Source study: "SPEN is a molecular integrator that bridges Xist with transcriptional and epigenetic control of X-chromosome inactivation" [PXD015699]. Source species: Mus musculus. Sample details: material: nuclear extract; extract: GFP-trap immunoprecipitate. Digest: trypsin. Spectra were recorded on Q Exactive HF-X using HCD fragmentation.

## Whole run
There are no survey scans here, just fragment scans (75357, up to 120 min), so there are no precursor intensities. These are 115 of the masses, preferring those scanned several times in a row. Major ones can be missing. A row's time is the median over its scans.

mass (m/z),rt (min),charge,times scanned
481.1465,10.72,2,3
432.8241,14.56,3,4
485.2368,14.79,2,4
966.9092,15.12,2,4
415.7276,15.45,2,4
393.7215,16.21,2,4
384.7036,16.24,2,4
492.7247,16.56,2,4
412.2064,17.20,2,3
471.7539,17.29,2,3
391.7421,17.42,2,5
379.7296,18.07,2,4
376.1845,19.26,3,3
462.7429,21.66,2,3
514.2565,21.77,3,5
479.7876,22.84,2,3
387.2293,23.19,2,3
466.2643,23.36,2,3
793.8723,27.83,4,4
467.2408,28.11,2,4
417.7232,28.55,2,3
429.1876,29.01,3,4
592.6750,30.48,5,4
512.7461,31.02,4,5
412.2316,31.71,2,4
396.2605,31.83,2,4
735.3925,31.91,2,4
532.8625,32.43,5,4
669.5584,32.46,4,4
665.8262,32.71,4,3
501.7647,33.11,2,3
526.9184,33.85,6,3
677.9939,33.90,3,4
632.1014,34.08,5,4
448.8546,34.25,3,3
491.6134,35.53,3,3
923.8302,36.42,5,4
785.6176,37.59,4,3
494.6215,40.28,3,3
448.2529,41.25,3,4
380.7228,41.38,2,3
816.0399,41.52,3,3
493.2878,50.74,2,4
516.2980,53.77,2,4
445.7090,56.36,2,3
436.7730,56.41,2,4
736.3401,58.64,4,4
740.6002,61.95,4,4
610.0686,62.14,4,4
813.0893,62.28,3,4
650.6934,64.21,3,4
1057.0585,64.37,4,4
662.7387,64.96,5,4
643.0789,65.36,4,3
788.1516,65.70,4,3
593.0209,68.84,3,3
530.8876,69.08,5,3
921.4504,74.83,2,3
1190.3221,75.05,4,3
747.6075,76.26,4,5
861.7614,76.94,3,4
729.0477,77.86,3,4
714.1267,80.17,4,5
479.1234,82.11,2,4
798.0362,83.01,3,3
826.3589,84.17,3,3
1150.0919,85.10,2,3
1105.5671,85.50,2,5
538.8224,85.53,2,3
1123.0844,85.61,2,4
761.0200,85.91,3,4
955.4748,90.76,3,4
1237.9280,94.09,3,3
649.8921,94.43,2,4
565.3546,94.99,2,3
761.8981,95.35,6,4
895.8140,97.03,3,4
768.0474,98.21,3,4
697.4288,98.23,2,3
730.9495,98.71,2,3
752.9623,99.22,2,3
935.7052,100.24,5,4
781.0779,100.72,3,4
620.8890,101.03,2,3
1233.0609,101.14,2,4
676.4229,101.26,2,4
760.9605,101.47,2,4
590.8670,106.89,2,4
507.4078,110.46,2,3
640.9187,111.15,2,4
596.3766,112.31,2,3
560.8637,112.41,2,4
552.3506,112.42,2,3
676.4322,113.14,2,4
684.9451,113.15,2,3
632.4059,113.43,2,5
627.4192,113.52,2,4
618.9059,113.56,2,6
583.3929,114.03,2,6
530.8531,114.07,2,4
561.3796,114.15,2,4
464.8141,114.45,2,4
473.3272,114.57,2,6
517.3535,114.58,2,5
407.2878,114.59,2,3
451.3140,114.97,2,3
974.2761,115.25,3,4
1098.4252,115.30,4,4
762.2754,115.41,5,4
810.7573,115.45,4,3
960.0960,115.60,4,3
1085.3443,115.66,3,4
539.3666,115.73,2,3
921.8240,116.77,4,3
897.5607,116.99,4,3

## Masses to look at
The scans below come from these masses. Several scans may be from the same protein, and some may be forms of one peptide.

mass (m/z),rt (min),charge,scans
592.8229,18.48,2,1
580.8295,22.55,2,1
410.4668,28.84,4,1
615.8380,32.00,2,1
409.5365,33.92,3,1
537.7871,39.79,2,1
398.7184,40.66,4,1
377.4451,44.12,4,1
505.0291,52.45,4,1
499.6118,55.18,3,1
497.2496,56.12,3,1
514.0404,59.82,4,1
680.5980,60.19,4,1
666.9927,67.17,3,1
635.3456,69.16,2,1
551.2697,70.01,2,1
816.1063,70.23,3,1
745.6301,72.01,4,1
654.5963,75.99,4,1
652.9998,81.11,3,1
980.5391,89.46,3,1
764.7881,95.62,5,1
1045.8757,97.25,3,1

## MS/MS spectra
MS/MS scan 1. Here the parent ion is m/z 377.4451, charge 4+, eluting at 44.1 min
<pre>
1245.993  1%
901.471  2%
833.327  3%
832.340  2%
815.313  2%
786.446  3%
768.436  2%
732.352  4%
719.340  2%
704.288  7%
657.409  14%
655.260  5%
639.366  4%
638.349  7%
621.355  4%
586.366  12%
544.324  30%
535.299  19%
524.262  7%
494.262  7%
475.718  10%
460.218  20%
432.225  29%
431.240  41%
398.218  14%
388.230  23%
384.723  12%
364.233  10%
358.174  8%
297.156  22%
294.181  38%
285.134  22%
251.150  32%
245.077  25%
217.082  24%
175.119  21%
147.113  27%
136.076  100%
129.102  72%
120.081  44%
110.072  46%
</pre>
Ranking:
#1 QKGYEDEILHFK (prob. 0.99)
From: DNA repair protein RAD50 (Rad50, P70388)
Fragment annotation: {"imm(H)": 110.072, "b2-H2O 2+": 120.081, "y1-H2O": 129.102, "imm(Y)": 136.076, "y1": 147.113, "internal ED-CO": 217.082, "internal ED": 245.077, "internal LH": 251.150, "internal HF": 285.134, "y2": 294.181, "b3-NH3": 297.156, "internal ILH": 364.233, "y6-H2O 2+": 384.723, "internal LHF": 398.218, "y3": 431.240, "b4-NH3": 460.218, "y4": 544.324, "y5": 657.409, "b6-NH3": 704.288, "y6-H2O": 768.436, "y6": 786.446, "b7-H2O": 832.340, "b7-NH3": 833.327, "y7": 901.471}

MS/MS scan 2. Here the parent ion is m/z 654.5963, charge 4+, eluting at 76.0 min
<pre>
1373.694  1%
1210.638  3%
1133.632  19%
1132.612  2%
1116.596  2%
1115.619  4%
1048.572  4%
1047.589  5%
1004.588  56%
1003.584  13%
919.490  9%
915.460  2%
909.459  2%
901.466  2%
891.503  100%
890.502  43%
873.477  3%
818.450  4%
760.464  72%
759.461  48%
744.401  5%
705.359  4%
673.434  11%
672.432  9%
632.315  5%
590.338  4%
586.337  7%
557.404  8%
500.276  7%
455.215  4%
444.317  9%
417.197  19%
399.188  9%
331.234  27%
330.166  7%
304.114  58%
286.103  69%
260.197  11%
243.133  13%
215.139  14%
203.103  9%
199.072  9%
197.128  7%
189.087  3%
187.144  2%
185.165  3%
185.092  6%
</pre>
Ranking:
#1 TTELVNKDLDIYYKTLDQAIMK (prob. 0.90)
From: DNA repair protein RAD50 (Rad50, P70388)
Fragment annotation: {"b2-H2O": 185.092, "b2": 203.103, "y5": 590.338, "y6": 705.359, "y7": 818.450, "b8": 901.466, "y15 2+": 915.460, "y8": 919.490, "y9": 1047.589, "y19-H2O 2+": 1133.632, "y10": 1210.638, "y11": 1373.694}
Likely also present: SSELMSDLIALK (2+, m/z 653.85): y2 260.197, b3 304.114, y3 331.234, b4 417.197, y4 444.317, y5 557.404, y6 672.432, y7 759.461, y8 890.502, y9 1003.584

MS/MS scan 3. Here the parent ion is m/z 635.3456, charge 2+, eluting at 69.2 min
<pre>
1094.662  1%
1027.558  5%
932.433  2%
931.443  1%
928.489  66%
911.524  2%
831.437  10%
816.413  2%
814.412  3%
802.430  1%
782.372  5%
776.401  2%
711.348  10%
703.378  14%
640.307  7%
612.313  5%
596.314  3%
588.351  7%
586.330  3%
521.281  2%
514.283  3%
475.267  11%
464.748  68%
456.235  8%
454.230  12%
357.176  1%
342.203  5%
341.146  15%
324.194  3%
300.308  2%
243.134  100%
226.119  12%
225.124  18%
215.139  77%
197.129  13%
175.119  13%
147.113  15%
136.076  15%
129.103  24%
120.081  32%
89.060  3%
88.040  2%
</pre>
Ranking:
#1 ELVPQDLWAAK (prob. 0.99)
From: Integrator complex subunit 10 (Ints10, Q8K2A7)
Fragment annotation: {"imm(D)": 88.040, "y1-H2O": 129.103, "y1": 147.113, "internal VP": 197.129, "a2": 215.139, "b2-H2O": 225.124, "internal PQ": 226.119, "b2": 243.134, "b3-H2O": 324.194, "internal PQD": 341.146, "b3": 342.203, "internal QDL": 357.176, "internal PQDL": 454.230, "y8-NH3 2+": 456.235, "y8 2+": 464.748, "y4": 475.267, "y9 2+": 514.283, "y5": 588.351, "internal PQDLW": 640.307, "y6": 703.378, "internal PQDLWA": 711.348, "y7-NH3": 814.412, "y7": 831.437, "y8": 928.489, "y9": 1027.558}

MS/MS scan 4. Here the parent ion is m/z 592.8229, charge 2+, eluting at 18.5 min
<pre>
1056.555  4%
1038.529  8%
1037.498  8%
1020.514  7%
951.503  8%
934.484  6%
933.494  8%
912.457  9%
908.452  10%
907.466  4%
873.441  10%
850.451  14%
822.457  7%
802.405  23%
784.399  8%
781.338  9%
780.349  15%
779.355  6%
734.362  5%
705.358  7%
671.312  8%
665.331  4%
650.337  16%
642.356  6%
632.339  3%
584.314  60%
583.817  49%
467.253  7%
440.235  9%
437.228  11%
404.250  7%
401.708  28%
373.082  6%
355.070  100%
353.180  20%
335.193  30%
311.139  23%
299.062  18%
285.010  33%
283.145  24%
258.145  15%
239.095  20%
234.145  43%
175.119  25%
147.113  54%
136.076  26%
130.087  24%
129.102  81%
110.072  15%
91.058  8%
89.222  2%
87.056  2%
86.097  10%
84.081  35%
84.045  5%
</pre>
Ranking:
#1 QHRLDTVTSK (prob. 0.90)
From: DNA repair protein RAD50 (Rad50, P70388)
Fragment annotation: {"imm(Q-NH3)": 84.045, "imm(K-NH3)": 84.081, "imm(L/I)": 86.097, "imm(H)": 110.072, "y1-H2O": 129.102, "y1-NH3": 130.087, "y1": 147.113, "y2": 234.145, "y3": 335.193, "b8-H2O 2+": 467.253, "precursor-H2O 2+": 583.817, "precursor-NH3 2+": 584.314, "b5": 650.337, "b6-NH3": 734.362, "a7": 822.457, "b7": 850.451, "b8-H2O": 933.494, "b8": 951.503, "b9-H2O": 1020.514, "b9": 1038.529}

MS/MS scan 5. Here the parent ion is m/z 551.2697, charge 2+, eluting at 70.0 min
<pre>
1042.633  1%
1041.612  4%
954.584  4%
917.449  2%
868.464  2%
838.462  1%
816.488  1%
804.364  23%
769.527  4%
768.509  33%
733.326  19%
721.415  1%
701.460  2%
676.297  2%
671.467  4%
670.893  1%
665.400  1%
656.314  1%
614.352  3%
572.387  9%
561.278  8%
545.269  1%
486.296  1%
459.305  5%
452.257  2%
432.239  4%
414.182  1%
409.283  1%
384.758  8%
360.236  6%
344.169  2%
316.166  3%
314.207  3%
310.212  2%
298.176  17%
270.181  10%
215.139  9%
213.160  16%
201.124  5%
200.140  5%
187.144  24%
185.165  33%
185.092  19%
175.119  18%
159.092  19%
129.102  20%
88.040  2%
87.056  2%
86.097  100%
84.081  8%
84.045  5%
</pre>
Ranking:
#1 (+42.01)-AALAGDEAWR (prob. 0.99)
From: LIM domain kinase 2 (Limk2, O54785)
Fragment annotation: {"imm(E-H2O)": 84.045, "imm(L/I)": 86.097, "imm(D)": 88.040, "imm(W)": 159.092, "y1": 175.119, "b2": 185.092, "a3": 270.181, "b3": 298.176, "y2-NH3": 344.169, "y3": 432.239, "y4": 561.278, "y6": 733.326, "y7": 804.364, "y8": 917.449}
Likely also present: VLTLGESWPVLVGKR (3+, m/z 551.99): b2 213.160, b3 314.207, y3 360.236, y4 459.305, y5 572.387, y7 768.509, y8 954.584

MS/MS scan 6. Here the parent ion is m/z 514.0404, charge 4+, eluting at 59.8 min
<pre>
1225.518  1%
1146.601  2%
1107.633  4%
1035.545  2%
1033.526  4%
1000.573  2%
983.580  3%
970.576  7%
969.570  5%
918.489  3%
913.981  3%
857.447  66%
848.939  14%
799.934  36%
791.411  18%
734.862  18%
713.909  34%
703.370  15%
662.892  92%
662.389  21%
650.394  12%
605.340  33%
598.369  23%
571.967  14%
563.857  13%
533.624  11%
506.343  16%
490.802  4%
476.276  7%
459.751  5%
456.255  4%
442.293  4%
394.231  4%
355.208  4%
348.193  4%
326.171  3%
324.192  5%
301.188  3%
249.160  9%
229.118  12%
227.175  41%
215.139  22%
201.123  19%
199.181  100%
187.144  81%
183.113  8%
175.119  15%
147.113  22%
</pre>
Ranking:
#1 LLIDGDGAGDDRRINLLVK (prob. 0.90)
From: THO complex subunit 7 homolog (Thoc7, Q7TMY4)
Fragment annotation: {"y1": 147.113, "a2": 199.181, "internal ID-CO": 201.123, "b2": 227.175, "internal ID": 229.118, "y13 3+": 476.276, "y8 2+": 506.343, "y15 3+": 533.624, "y9 2+": 563.857, "y16 3+": 571.967, "y13 2+": 713.909, "y15 2+": 799.934, "y16-NH3 2+": 848.939, "y16 2+": 857.447, "y17 2+": 913.981}
Likely also present: LYASDQEVLDMHSFLRK (4+, m/z 513.76): b3 348.193, y5 650.394, y8 1033.526, y9 1146.601

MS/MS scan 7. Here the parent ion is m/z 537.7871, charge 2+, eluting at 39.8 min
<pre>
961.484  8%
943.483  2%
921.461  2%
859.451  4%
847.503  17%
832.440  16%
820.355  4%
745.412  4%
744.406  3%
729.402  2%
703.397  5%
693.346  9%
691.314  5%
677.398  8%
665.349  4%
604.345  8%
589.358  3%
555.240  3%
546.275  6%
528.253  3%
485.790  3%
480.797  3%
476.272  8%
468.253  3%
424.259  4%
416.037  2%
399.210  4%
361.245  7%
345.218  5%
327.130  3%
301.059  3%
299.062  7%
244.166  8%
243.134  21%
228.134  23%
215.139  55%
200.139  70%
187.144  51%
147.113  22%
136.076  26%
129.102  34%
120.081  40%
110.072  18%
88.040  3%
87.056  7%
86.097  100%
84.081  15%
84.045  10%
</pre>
Ranking:
#1 LEENIDTIK (prob. 0.99)
From: DNA repair protein RAD50 (Rad50, P70388)
Fragment annotation: {"imm(E-H2O)": 84.045, "imm(K-NH3)": 84.081, "imm(L/I)": 86.097, "imm(N)": 87.056, "imm(D)": 88.040, "y1-H2O": 129.102, "y1": 147.113, "a2": 215.139, "b2": 243.134, "y3": 361.245, "y4": 476.272, "y5": 589.358, "y6": 703.397, "y7": 832.440, "y8": 961.484}

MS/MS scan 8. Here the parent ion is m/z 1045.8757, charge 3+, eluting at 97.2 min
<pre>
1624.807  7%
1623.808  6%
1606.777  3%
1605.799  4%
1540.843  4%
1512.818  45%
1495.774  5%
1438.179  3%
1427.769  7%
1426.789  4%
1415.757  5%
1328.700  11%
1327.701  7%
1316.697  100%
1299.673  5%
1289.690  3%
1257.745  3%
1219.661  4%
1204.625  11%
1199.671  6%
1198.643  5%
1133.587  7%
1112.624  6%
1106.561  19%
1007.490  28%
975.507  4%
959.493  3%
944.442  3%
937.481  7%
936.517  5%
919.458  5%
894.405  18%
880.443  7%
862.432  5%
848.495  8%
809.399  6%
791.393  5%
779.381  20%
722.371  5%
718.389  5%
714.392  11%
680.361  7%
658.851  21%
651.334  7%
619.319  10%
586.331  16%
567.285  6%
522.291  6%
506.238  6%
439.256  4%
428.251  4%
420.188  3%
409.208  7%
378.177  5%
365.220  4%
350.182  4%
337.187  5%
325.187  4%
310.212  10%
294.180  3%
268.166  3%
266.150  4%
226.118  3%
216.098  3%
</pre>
Ranking:
#1 SAPDPVLEAGPVAFGSQPVPLVLDNGSFQAR (prob. 0.99)
From: Actin-related protein 5 (Actr5, Q80US4)
Fragment annotation: {"internal SQ": 216.098, "internal QP": 226.118, "internal PVA": 268.166, "internal PVP": 294.180, "internal PVL": 310.212, "internal QPV": 325.187, "internal PDPV": 409.208, "internal FGSQ": 420.188, "internal PVLE": 439.256, "internal PDPVL": 522.291, "b6": 567.285, "internal PDPVLE": 651.334, "y12 2+": 658.851, "b7": 680.361, "y7": 779.381, "b8-H2O": 791.393, "b8": 809.399, "b9-H2O": 862.432, "b9": 880.443, "y8": 894.405, "b10-H2O": 919.458, "y9": 1007.490, "y10": 1106.561, "b12": 1133.587, "b13": 1204.625, "y11": 1219.661, "y12-NH3": 1299.673, "y12": 1316.697, "y13": 1415.757, "y14-NH3": 1495.774, "y14": 1512.818, "b17-H2O": 1605.799, "b17-NH3": 1606.777, "b17": 1623.808, "b17 13C": 1624.807}

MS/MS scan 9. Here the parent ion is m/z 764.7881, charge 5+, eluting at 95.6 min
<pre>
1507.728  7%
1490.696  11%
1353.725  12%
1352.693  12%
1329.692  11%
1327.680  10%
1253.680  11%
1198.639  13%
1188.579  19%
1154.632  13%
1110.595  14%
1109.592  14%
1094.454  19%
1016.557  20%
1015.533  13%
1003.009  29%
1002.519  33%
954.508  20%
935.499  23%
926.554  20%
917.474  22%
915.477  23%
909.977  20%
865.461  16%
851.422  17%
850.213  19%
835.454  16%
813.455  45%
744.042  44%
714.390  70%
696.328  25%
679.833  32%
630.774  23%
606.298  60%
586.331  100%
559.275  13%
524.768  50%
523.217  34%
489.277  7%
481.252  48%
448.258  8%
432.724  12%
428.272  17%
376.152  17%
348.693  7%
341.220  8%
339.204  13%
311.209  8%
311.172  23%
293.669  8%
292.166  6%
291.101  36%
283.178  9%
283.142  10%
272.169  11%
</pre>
Ranking: no reliable match

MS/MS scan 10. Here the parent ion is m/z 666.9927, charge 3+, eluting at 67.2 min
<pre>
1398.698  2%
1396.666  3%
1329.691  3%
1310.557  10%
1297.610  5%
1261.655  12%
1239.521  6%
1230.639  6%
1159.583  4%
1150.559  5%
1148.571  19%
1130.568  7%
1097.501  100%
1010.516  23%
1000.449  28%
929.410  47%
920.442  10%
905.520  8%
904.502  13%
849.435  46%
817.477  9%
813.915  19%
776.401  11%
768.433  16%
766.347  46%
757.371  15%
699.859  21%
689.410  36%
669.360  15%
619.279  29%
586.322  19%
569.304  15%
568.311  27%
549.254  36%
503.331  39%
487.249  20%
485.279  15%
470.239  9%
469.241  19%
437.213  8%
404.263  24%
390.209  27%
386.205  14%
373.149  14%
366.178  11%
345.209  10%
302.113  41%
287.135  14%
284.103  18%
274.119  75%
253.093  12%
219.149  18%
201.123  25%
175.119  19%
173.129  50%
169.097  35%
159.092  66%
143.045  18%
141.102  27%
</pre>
Ranking:
#1 DWALDHLEDSGAWVTRK (prob. 0.99)
From: Actin-related protein 5 (Actr5, Q80US4)
Fragment annotation: {"imm(W)": 159.092, "a2": 274.119, "b2-H2O": 284.103, "b2": 302.113, "y5 2+": 345.209, "internal LDH": 366.178, "b3": 373.149, "y3": 404.263, "internal ALDH": 437.213, "y4": 503.331, "y5": 689.410, "y12 2+": 699.859, "y13 2+": 757.371, "y14 2+": 813.915, "y7": 817.477, "y15 2+": 849.435, "y8": 904.502, "y10-H2O": 1130.568, "y10": 1148.571, "b11": 1239.521, "y11": 1261.655, "b12": 1310.557}

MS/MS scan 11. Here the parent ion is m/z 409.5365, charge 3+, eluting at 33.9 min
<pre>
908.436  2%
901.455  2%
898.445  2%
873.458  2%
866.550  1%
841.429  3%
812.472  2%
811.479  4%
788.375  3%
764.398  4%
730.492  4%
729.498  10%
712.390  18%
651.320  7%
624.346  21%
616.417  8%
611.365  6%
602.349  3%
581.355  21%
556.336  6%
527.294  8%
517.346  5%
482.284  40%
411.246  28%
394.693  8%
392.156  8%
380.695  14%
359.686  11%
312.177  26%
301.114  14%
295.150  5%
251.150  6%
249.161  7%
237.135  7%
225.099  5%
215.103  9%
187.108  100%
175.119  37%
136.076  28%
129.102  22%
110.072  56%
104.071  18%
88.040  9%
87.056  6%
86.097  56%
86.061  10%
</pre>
Ranking:
#1 DVNGEMVAVHR (prob. 0.99)
From: DNA repair protein RAD50 (Rad50, P70388)
Fragment annotation: {"imm(N)": 87.056, "a1": 88.040, "imm(H)": 110.072, "y1": 175.119, "a2": 187.108, "b2": 215.103, "internal VH": 237.135, "y2-NH3": 295.150, "internal NGE": 301.114, "y2": 312.177, "y3": 411.246, "y4": 482.284, "y5": 581.355, "y6": 712.390, "y7": 841.429, "y8": 898.445}

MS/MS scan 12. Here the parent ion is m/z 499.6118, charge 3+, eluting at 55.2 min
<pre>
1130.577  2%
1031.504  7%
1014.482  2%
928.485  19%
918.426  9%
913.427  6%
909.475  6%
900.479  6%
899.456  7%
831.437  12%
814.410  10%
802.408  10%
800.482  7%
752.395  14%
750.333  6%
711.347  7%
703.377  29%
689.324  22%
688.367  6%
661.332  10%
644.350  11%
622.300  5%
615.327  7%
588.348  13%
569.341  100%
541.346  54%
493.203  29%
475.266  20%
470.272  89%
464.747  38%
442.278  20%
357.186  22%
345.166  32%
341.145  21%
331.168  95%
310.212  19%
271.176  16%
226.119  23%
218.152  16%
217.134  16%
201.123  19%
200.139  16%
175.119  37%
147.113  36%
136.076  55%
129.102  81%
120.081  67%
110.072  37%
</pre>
Relative to scan 3, the neutral mass is about 227.14 Da heavier. Recurring here: scan 3's y1, y4, y5, y6, y7, y8 and y8 2+. Moved by the same mass: scan 3's b2 to 470.272 (b4 here), b3 to 569.341 (b5 here).
Ranking:
#1 ARELVPQDLWAAK (prob. 0.99)
From: Integrator complex subunit 10 (Ints10, Q8K2A7)
Fragment annotation: {"y1-H2O": 129.102, "y1": 147.113, "y2-H2O": 200.139, "y2-NH3": 201.123, "y2": 218.152, "y3-H2O": 271.176, "internal LVP": 310.212, "internal PQD": 341.145, "b3": 357.186, "a4": 442.278, "y8 2+": 464.747, "b4": 470.272, "y4": 475.266, "a5": 541.346, "b5": 569.341, "y5": 588.348, "y6": 703.377, "internal PQDLWA": 711.347, "y7-NH3": 814.410, "y7": 831.437, "b8": 909.475, "y8": 928.485}

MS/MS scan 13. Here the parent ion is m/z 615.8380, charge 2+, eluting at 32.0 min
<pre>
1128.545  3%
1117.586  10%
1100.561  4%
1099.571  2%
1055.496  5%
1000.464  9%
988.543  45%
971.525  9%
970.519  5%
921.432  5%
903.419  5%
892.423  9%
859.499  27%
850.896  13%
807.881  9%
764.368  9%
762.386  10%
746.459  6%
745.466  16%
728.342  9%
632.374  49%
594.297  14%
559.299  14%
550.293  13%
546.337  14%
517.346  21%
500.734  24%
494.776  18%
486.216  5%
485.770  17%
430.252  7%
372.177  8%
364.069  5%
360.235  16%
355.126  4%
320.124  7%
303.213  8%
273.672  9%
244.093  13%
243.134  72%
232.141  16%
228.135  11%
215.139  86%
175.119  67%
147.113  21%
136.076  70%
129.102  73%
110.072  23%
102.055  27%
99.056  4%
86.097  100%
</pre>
Against scan 7, this peptide measures about 156.10 Da heavier. The peaks in common include that scan's b2. Shifted by that mass: that scan's y1 to 303.213 (y2 here), y3 to 517.346 (y4 here), y4 to 632.374 (y5 here), y6 to 859.499 (y7 here), y7 to 988.543 (y8 here).
Ranking:
#1 LEENIDTIKR (prob. 0.99)
From: DNA repair protein RAD50 (Rad50, P70388)
Fragment annotation: {"imm(L/I)": 86.097, "imm(E)": 102.055, "y1": 175.119, "a2": 215.139, "internal NI": 228.135, "b2": 243.134, "internal EN": 244.093, "y2": 303.213, "b3": 372.177, "y7 2+": 430.252, "y8-H2O 2+": 485.770, "b4": 486.216, "y8 2+": 494.776, "y4": 517.346, "y9-H2O 2+": 550.293, "y9 2+": 559.299, "y5": 632.374, "y7": 859.499, "y8-NH3": 971.525, "y8": 988.543, "y9-H2O": 1099.571, "y9-NH3": 1100.561, "y9": 1117.586}

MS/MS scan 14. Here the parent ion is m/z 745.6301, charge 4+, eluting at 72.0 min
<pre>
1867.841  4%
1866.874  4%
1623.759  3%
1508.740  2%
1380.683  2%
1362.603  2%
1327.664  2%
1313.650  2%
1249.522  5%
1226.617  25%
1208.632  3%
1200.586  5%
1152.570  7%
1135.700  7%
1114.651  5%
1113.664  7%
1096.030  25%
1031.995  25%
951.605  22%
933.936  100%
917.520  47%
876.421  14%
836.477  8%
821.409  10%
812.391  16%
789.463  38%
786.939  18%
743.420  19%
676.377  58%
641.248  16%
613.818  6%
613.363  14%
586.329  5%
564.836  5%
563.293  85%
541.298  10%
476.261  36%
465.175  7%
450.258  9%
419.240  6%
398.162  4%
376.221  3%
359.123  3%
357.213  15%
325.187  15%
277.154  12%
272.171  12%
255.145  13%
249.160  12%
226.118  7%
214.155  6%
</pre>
Ranking:
#1 LYVELHRGEEPGQDQDPVQLLSGFPR (prob. 0.99)
From: UBX domain-containing protein 1 (Ubxn1, Q922Y1)
Fragment annotation: {"a2": 249.160, "y2-NH3": 255.145, "y2": 272.171, "b2": 277.154, "internal PVQ": 325.187, "internal DQD": 359.123, "b3": 376.221, "y3": 419.240, "y8-H2O 2+": 450.258, "y4": 476.261, "y5": 563.293, "b10 2+": 613.818, "internal PGQDQD": 641.248, "y6": 676.377, "y7": 789.463, "b14 2+": 812.391, "b15 2+": 876.421, "y8": 917.520, "b16 2+": 933.936, "b18 2+": 1031.995, "b19 2+": 1096.030, "b20 2+": 1152.570, "b21-NH3 2+": 1200.586, "b10": 1226.617, "b12": 1380.683, "b13": 1508.740, "b16": 1866.874}

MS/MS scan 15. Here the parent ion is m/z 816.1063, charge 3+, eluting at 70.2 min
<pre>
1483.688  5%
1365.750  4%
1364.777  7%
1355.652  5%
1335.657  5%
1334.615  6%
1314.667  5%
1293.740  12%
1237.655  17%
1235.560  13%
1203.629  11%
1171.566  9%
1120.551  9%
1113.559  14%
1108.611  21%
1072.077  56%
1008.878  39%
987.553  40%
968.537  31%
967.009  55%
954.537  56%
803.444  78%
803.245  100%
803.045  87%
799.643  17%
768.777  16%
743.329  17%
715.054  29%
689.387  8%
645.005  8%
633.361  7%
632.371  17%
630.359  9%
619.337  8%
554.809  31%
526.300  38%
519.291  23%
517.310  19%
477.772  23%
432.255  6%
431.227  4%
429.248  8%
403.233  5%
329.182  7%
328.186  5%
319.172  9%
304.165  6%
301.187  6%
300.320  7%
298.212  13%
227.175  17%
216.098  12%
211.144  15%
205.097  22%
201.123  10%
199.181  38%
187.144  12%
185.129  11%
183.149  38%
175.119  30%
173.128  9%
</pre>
Ranking:
#1 FGVPLGYGGPHAAFFAVKENLVR (prob. 0.90)
From: Glycine dehydrogenase (decarboxylating), mitochondrial (Gldc, Q91W43)
Fragment annotation: {"y1": 175.119, "b2": 205.097, "b3": 304.165, "y5": 630.359, "y20 3+": 715.054, "y18 2+": 967.009, "y20 2+": 1072.077, "y11": 1293.740, "y12": 1364.777}

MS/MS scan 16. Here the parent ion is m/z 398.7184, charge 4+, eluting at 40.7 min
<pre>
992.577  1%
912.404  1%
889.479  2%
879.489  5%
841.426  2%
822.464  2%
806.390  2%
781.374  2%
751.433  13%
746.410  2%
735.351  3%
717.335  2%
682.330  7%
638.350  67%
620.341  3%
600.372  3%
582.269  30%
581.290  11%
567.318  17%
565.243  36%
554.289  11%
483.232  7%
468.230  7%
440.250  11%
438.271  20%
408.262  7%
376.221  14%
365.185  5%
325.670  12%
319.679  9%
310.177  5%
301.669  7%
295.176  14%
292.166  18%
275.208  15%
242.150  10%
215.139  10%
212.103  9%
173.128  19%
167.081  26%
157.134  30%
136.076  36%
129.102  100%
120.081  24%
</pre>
Ranking:
#1 EMKPNLGAIAEYKK (prob. 0.99)
From: Structural maintenance of chromosomes protein 4 (Smc4, Q8CG47)
Fragment annotation: {"y1-H2O": 129.102, "imm(Y)": 136.076, "internal LGA": 242.150, "y2": 275.208, "y5 2+": 319.679, "y6 2+": 376.221, "y3": 438.271, "y8 2+": 440.250, "b4-H2O": 468.230, "y4": 567.318, "b5-H2O": 582.269, "y5-H2O": 620.341, "y5": 638.350, "y6": 751.433, "y7": 822.464, "b8": 841.426, "y8": 879.489, "y9": 992.577}

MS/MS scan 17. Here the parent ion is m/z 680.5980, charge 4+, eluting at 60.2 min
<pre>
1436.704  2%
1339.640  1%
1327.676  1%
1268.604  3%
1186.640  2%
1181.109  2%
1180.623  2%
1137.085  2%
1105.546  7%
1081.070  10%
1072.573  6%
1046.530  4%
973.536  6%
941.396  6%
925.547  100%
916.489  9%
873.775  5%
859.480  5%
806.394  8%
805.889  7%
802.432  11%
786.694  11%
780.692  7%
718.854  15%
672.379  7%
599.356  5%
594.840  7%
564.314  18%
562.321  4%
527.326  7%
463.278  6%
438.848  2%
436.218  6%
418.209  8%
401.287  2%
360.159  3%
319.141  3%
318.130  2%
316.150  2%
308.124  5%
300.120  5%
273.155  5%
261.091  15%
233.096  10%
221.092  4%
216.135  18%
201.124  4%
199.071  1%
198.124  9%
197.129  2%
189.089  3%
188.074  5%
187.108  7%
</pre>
Ranking:
#1 MEVAQSELDIYLSRHNTAVSQLSK (prob. 0.90)
From: Structural maintenance of chromosomes protein 4 (Smc4, Q8CG47)
Fragment annotation: {"y2-H2O": 216.135, "a2": 233.096, "b2": 261.091, "b3": 360.159, "y5": 562.321, "y14 2+": 802.432, "y16 2+": 916.489, "y19 2+": 1081.070, "y21 2+": 1180.623}

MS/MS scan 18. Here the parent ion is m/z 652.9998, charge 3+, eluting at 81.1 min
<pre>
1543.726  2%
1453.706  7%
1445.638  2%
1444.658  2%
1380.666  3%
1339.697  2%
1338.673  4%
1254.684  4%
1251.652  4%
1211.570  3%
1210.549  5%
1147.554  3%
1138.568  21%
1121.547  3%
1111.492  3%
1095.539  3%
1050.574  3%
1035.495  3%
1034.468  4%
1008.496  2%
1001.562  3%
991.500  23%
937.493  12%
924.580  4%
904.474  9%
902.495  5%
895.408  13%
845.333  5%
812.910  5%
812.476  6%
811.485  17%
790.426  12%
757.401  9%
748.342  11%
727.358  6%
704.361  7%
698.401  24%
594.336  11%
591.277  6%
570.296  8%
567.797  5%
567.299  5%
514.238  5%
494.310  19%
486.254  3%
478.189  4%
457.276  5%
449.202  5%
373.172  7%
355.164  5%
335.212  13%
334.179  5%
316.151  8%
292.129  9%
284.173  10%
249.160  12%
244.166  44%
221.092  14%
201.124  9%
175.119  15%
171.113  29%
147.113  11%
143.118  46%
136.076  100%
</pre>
Ranking:
#1 VAYGIDSLFSFYHNVPK (prob. 0.99)
From: Actin-related protein 5 (Actr5, Q80US4)
Fragment annotation: {"imm(Y)": 136.076, "a2": 143.118, "y1": 147.113, "b2": 171.113, "internal SL": 201.124, "internal YG": 221.092, "y2": 244.166, "internal AYG": 292.129, "internal IDS": 316.151, "b3": 334.179, "internal GIDS": 373.172, "internal YGID": 449.202, "y4": 457.276, "internal YHNV": 514.238, "y5": 594.336, "y12 2+": 727.358, "y6": 757.401, "y7": 904.474, "y8": 991.500, "y9-NH3": 1121.547, "y9": 1138.568, "y10": 1251.652, "y11": 1338.673, "y12": 1453.706}

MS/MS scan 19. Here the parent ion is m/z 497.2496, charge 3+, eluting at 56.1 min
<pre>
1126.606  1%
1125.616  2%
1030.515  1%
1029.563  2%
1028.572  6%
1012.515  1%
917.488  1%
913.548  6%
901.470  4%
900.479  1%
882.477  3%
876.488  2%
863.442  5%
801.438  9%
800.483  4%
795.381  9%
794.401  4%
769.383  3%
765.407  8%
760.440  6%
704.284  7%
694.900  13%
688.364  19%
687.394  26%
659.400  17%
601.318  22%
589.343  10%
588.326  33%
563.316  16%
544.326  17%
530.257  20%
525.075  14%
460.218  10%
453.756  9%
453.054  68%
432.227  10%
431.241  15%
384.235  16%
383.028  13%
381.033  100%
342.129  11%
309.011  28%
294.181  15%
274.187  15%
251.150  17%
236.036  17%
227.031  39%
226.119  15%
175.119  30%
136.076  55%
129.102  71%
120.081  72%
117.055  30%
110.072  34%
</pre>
Relative to scan 1, this peptide measures about 17.02 Da lighter. The peaks in common include scan 1's y2, y3, y4 and y7.
Ranking:
#1 (-17.03)-QKGYEDEILHFK (prob. 0.99)
From: DNA repair protein RAD50 (Rad50, P70388)
Fragment annotation: {"imm(H)": 110.072, "imm(F)": 120.081, "y1-H2O": 129.102, "imm(Y)": 136.076, "y2": 294.181, "y3": 431.241, "a4": 432.227, "b4": 460.218, "b9 2+": 530.257, "y4": 544.326, "b6": 704.284, "y7": 901.470, "y8-H2O": 1012.515, "y8": 1030.515}

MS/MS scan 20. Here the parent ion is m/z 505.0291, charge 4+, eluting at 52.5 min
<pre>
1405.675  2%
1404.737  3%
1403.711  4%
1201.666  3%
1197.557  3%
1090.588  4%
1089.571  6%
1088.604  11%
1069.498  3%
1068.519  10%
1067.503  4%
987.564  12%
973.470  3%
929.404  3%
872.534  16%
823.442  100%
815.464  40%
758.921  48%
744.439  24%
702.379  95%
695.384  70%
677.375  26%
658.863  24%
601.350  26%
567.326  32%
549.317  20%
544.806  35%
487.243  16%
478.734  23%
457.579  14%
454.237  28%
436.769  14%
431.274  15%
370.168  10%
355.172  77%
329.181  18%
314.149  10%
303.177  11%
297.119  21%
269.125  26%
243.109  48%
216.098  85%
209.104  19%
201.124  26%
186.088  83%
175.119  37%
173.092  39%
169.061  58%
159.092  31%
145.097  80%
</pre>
Ranking:
#1 TASQLLSDLTDKEALKQR (prob. 0.99)
From: DNA repair protein RAD50 (Rad50, P70388)
Fragment annotation: {"a2": 145.097, "b2": 173.092, "y1": 175.119, "y2": 303.177, "internal SQL": 329.181, "y3": 431.274, "y7 2+": 436.769, "y9 2+": 544.806, "y10 2+": 601.350, "y11 2+": 658.863, "y12 2+": 702.379, "y6": 744.439, "y13 2+": 758.921, "y14 2+": 815.464, "y7": 872.534, "y8": 987.564, "y9": 1088.604}

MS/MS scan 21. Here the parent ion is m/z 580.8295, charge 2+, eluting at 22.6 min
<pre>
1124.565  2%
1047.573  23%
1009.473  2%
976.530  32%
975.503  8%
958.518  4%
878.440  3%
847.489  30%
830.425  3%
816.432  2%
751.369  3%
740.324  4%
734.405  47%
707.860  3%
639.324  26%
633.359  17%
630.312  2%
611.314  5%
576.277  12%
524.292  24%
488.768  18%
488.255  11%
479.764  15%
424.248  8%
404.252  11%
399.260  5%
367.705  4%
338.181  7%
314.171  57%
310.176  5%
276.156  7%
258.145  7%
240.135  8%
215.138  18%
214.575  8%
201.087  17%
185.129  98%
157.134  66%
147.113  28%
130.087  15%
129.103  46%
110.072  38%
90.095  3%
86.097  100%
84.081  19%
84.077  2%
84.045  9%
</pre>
Ranking:
#1 IAEITTQKEK (prob. 0.99)
From: Structural maintenance of chromosomes protein 4 (Smc4, Q8CG47)
Fragment annotation: {"imm(E-H2O)": 84.045, "imm(K-NH3)": 84.081, "imm(L/I)": 86.097, "y1-H2O": 129.103, "y1-NH3": 130.087, "y1": 147.113, "a2": 157.134, "b2": 185.129, "internal AE": 201.087, "internal IT": 215.138, "y2-H2O": 258.145, "y2": 276.156, "b3": 314.171, "y6 2+": 367.705, "y3": 404.252, "y7 2+": 424.248, "y8-H2O 2+": 479.764, "y8 2+": 488.768, "y9 2+": 524.292, "y5": 633.359, "y6": 734.405, "y7": 847.489, "y8-H2O": 958.518, "y8": 976.530, "y9": 1047.573}

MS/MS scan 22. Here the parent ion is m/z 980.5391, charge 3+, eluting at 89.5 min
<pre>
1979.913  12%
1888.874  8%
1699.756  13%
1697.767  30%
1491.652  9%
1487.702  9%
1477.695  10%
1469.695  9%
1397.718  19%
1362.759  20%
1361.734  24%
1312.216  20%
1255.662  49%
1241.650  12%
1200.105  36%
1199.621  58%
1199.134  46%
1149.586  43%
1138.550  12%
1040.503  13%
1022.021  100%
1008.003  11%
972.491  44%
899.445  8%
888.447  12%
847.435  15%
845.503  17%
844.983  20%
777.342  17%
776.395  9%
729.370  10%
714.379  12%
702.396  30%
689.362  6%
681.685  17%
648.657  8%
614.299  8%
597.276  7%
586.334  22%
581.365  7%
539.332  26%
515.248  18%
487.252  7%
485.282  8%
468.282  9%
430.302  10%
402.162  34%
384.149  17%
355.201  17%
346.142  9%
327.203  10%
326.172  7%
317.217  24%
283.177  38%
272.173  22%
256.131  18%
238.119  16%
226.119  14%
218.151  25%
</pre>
Ranking:
#1 RAFSEADMERPLQELGLVPSAVLIVAK (prob. 0.90)
From: UBX domain-containing protein 1 (Ubxn1, Q922Y1)
Fragment annotation: {"y2": 218.151, "internal PSA-H2O": 238.119, "internal PSA": 256.131, "y3": 317.217, "internal VPSA": 355.201, "y4": 430.302, "internal PSAVL": 468.282, "internal PSAVLI": 581.365, "b10 2+": 597.276, "b7": 777.342, "b17 2+": 972.491, "b18 2+": 1022.021, "b21 2+": 1149.586, "b22 2+": 1199.134, "b23 2+": 1255.662, "b24 2+": 1312.216, "b25 2+": 1361.734}

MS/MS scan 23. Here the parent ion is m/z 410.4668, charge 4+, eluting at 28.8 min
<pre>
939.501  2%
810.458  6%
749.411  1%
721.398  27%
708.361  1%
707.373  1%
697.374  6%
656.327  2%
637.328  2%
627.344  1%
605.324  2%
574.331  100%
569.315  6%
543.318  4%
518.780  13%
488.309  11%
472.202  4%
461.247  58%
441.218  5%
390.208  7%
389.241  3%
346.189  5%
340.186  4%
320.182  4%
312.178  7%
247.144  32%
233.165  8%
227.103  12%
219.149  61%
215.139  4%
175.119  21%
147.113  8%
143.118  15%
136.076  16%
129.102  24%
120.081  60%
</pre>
Ranking:
#1 TAETSLPEIQKEHR (prob. 0.99)
From: Structural maintenance of chromosomes protein 4 (Smc4, Q8CG47)
Fragment annotation: {"y1": 175.119, "y2": 312.178, "y5-H2O 2+": 340.186, "y8 3+": 346.189, "y3": 441.218, "y7-H2O 2+": 461.247, "b5-H2O": 472.202, "y8 2+": 518.780, "y4": 569.315, "y5": 697.374, "y6": 810.458, "y7": 939.501}

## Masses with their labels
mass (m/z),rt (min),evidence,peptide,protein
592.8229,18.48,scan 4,QHRLDTVTSK,Rad50
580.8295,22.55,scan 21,IAEITTQKEK,Smc4
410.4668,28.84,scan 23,TAETSLPEIQKEHR,Smc4
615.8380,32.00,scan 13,LEENIDTIKR,Rad50
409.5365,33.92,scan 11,DVNGEMVAVHR,Rad50
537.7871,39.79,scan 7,LEENIDTIK,Rad50
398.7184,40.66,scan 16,EMKPNLGAIAEYKK,Smc4
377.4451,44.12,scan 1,QKGYEDEILHFK,Rad50
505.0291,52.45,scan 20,TASQLLSDLTDKEALKQR,Rad50
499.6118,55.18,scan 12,ARELVPQDLWAAK,Ints10
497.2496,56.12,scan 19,(-17.03)-QKGYEDEILHFK,Rad50
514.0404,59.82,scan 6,LLIDGDGAGDDRRINLLVK,Thoc7
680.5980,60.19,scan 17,MEVAQSELDIYLSRHNTAVSQLSK,Smc4
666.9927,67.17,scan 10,DWALDHLEDSGAWVTRK,Actr5
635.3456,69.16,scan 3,ELVPQDLWAAK,Ints10
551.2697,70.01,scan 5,(+42.01)-AALAGDEAWR,Limk2
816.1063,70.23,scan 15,FGVPLGYGGPHAAFFAVKENLVR,Gldc
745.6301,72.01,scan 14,LYVELHRGEEPGQDQDPVQLLSGFPR,Ubxn1
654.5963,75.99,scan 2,TTELVNKDLDIYYKTLDQAIMK,Rad50
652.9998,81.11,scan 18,VAYGIDSLFSFYHNVPK,Actr5
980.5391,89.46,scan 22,RAFSEADMERPLQELGLVPSAVLIVAK,Ubxn1
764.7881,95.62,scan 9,no label,-
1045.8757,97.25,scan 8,SAPDPVLEAGPVAFGSQPVPLVLDNGSFQAR,Actr5

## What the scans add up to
- Scans 1, 2, 4, 7, 11, 13, 19 and 20: 7 peptides of DNA repair protein RAD50 (Rad50, P70388). These scans cover residues 88-98, 410-427, 836-845, 1060-1069, 1078-1089 and 1113-1134 of its 1312 residues.
- Scans 3 and 12: 2 peptides of Integrator complex subunit 10 (Ints10, Q8K2A7). These scans cover residues 14-26 of its 710 residues.
- Scans 8, 10 and 18: 3 peptides of Actin-related protein 5 (Actr5, Q80US4). These scans cover residues 13-43, 161-177 and 540-556 of its 605 residues.
- Scans 14 and 22: 2 peptides of UBX domain-containing protein 1 (Ubxn1, Q922Y1). These scans cover residues 241-293 of its 297 residues.
- Scans 16, 17, 21 and 23: 4 peptides of Structural maintenance of chromosomes protein 4 (Smc4, Q8CG47). These scans cover residues 332-341, 497-520, 976-989 and 1083-1096 of its 1286 residues.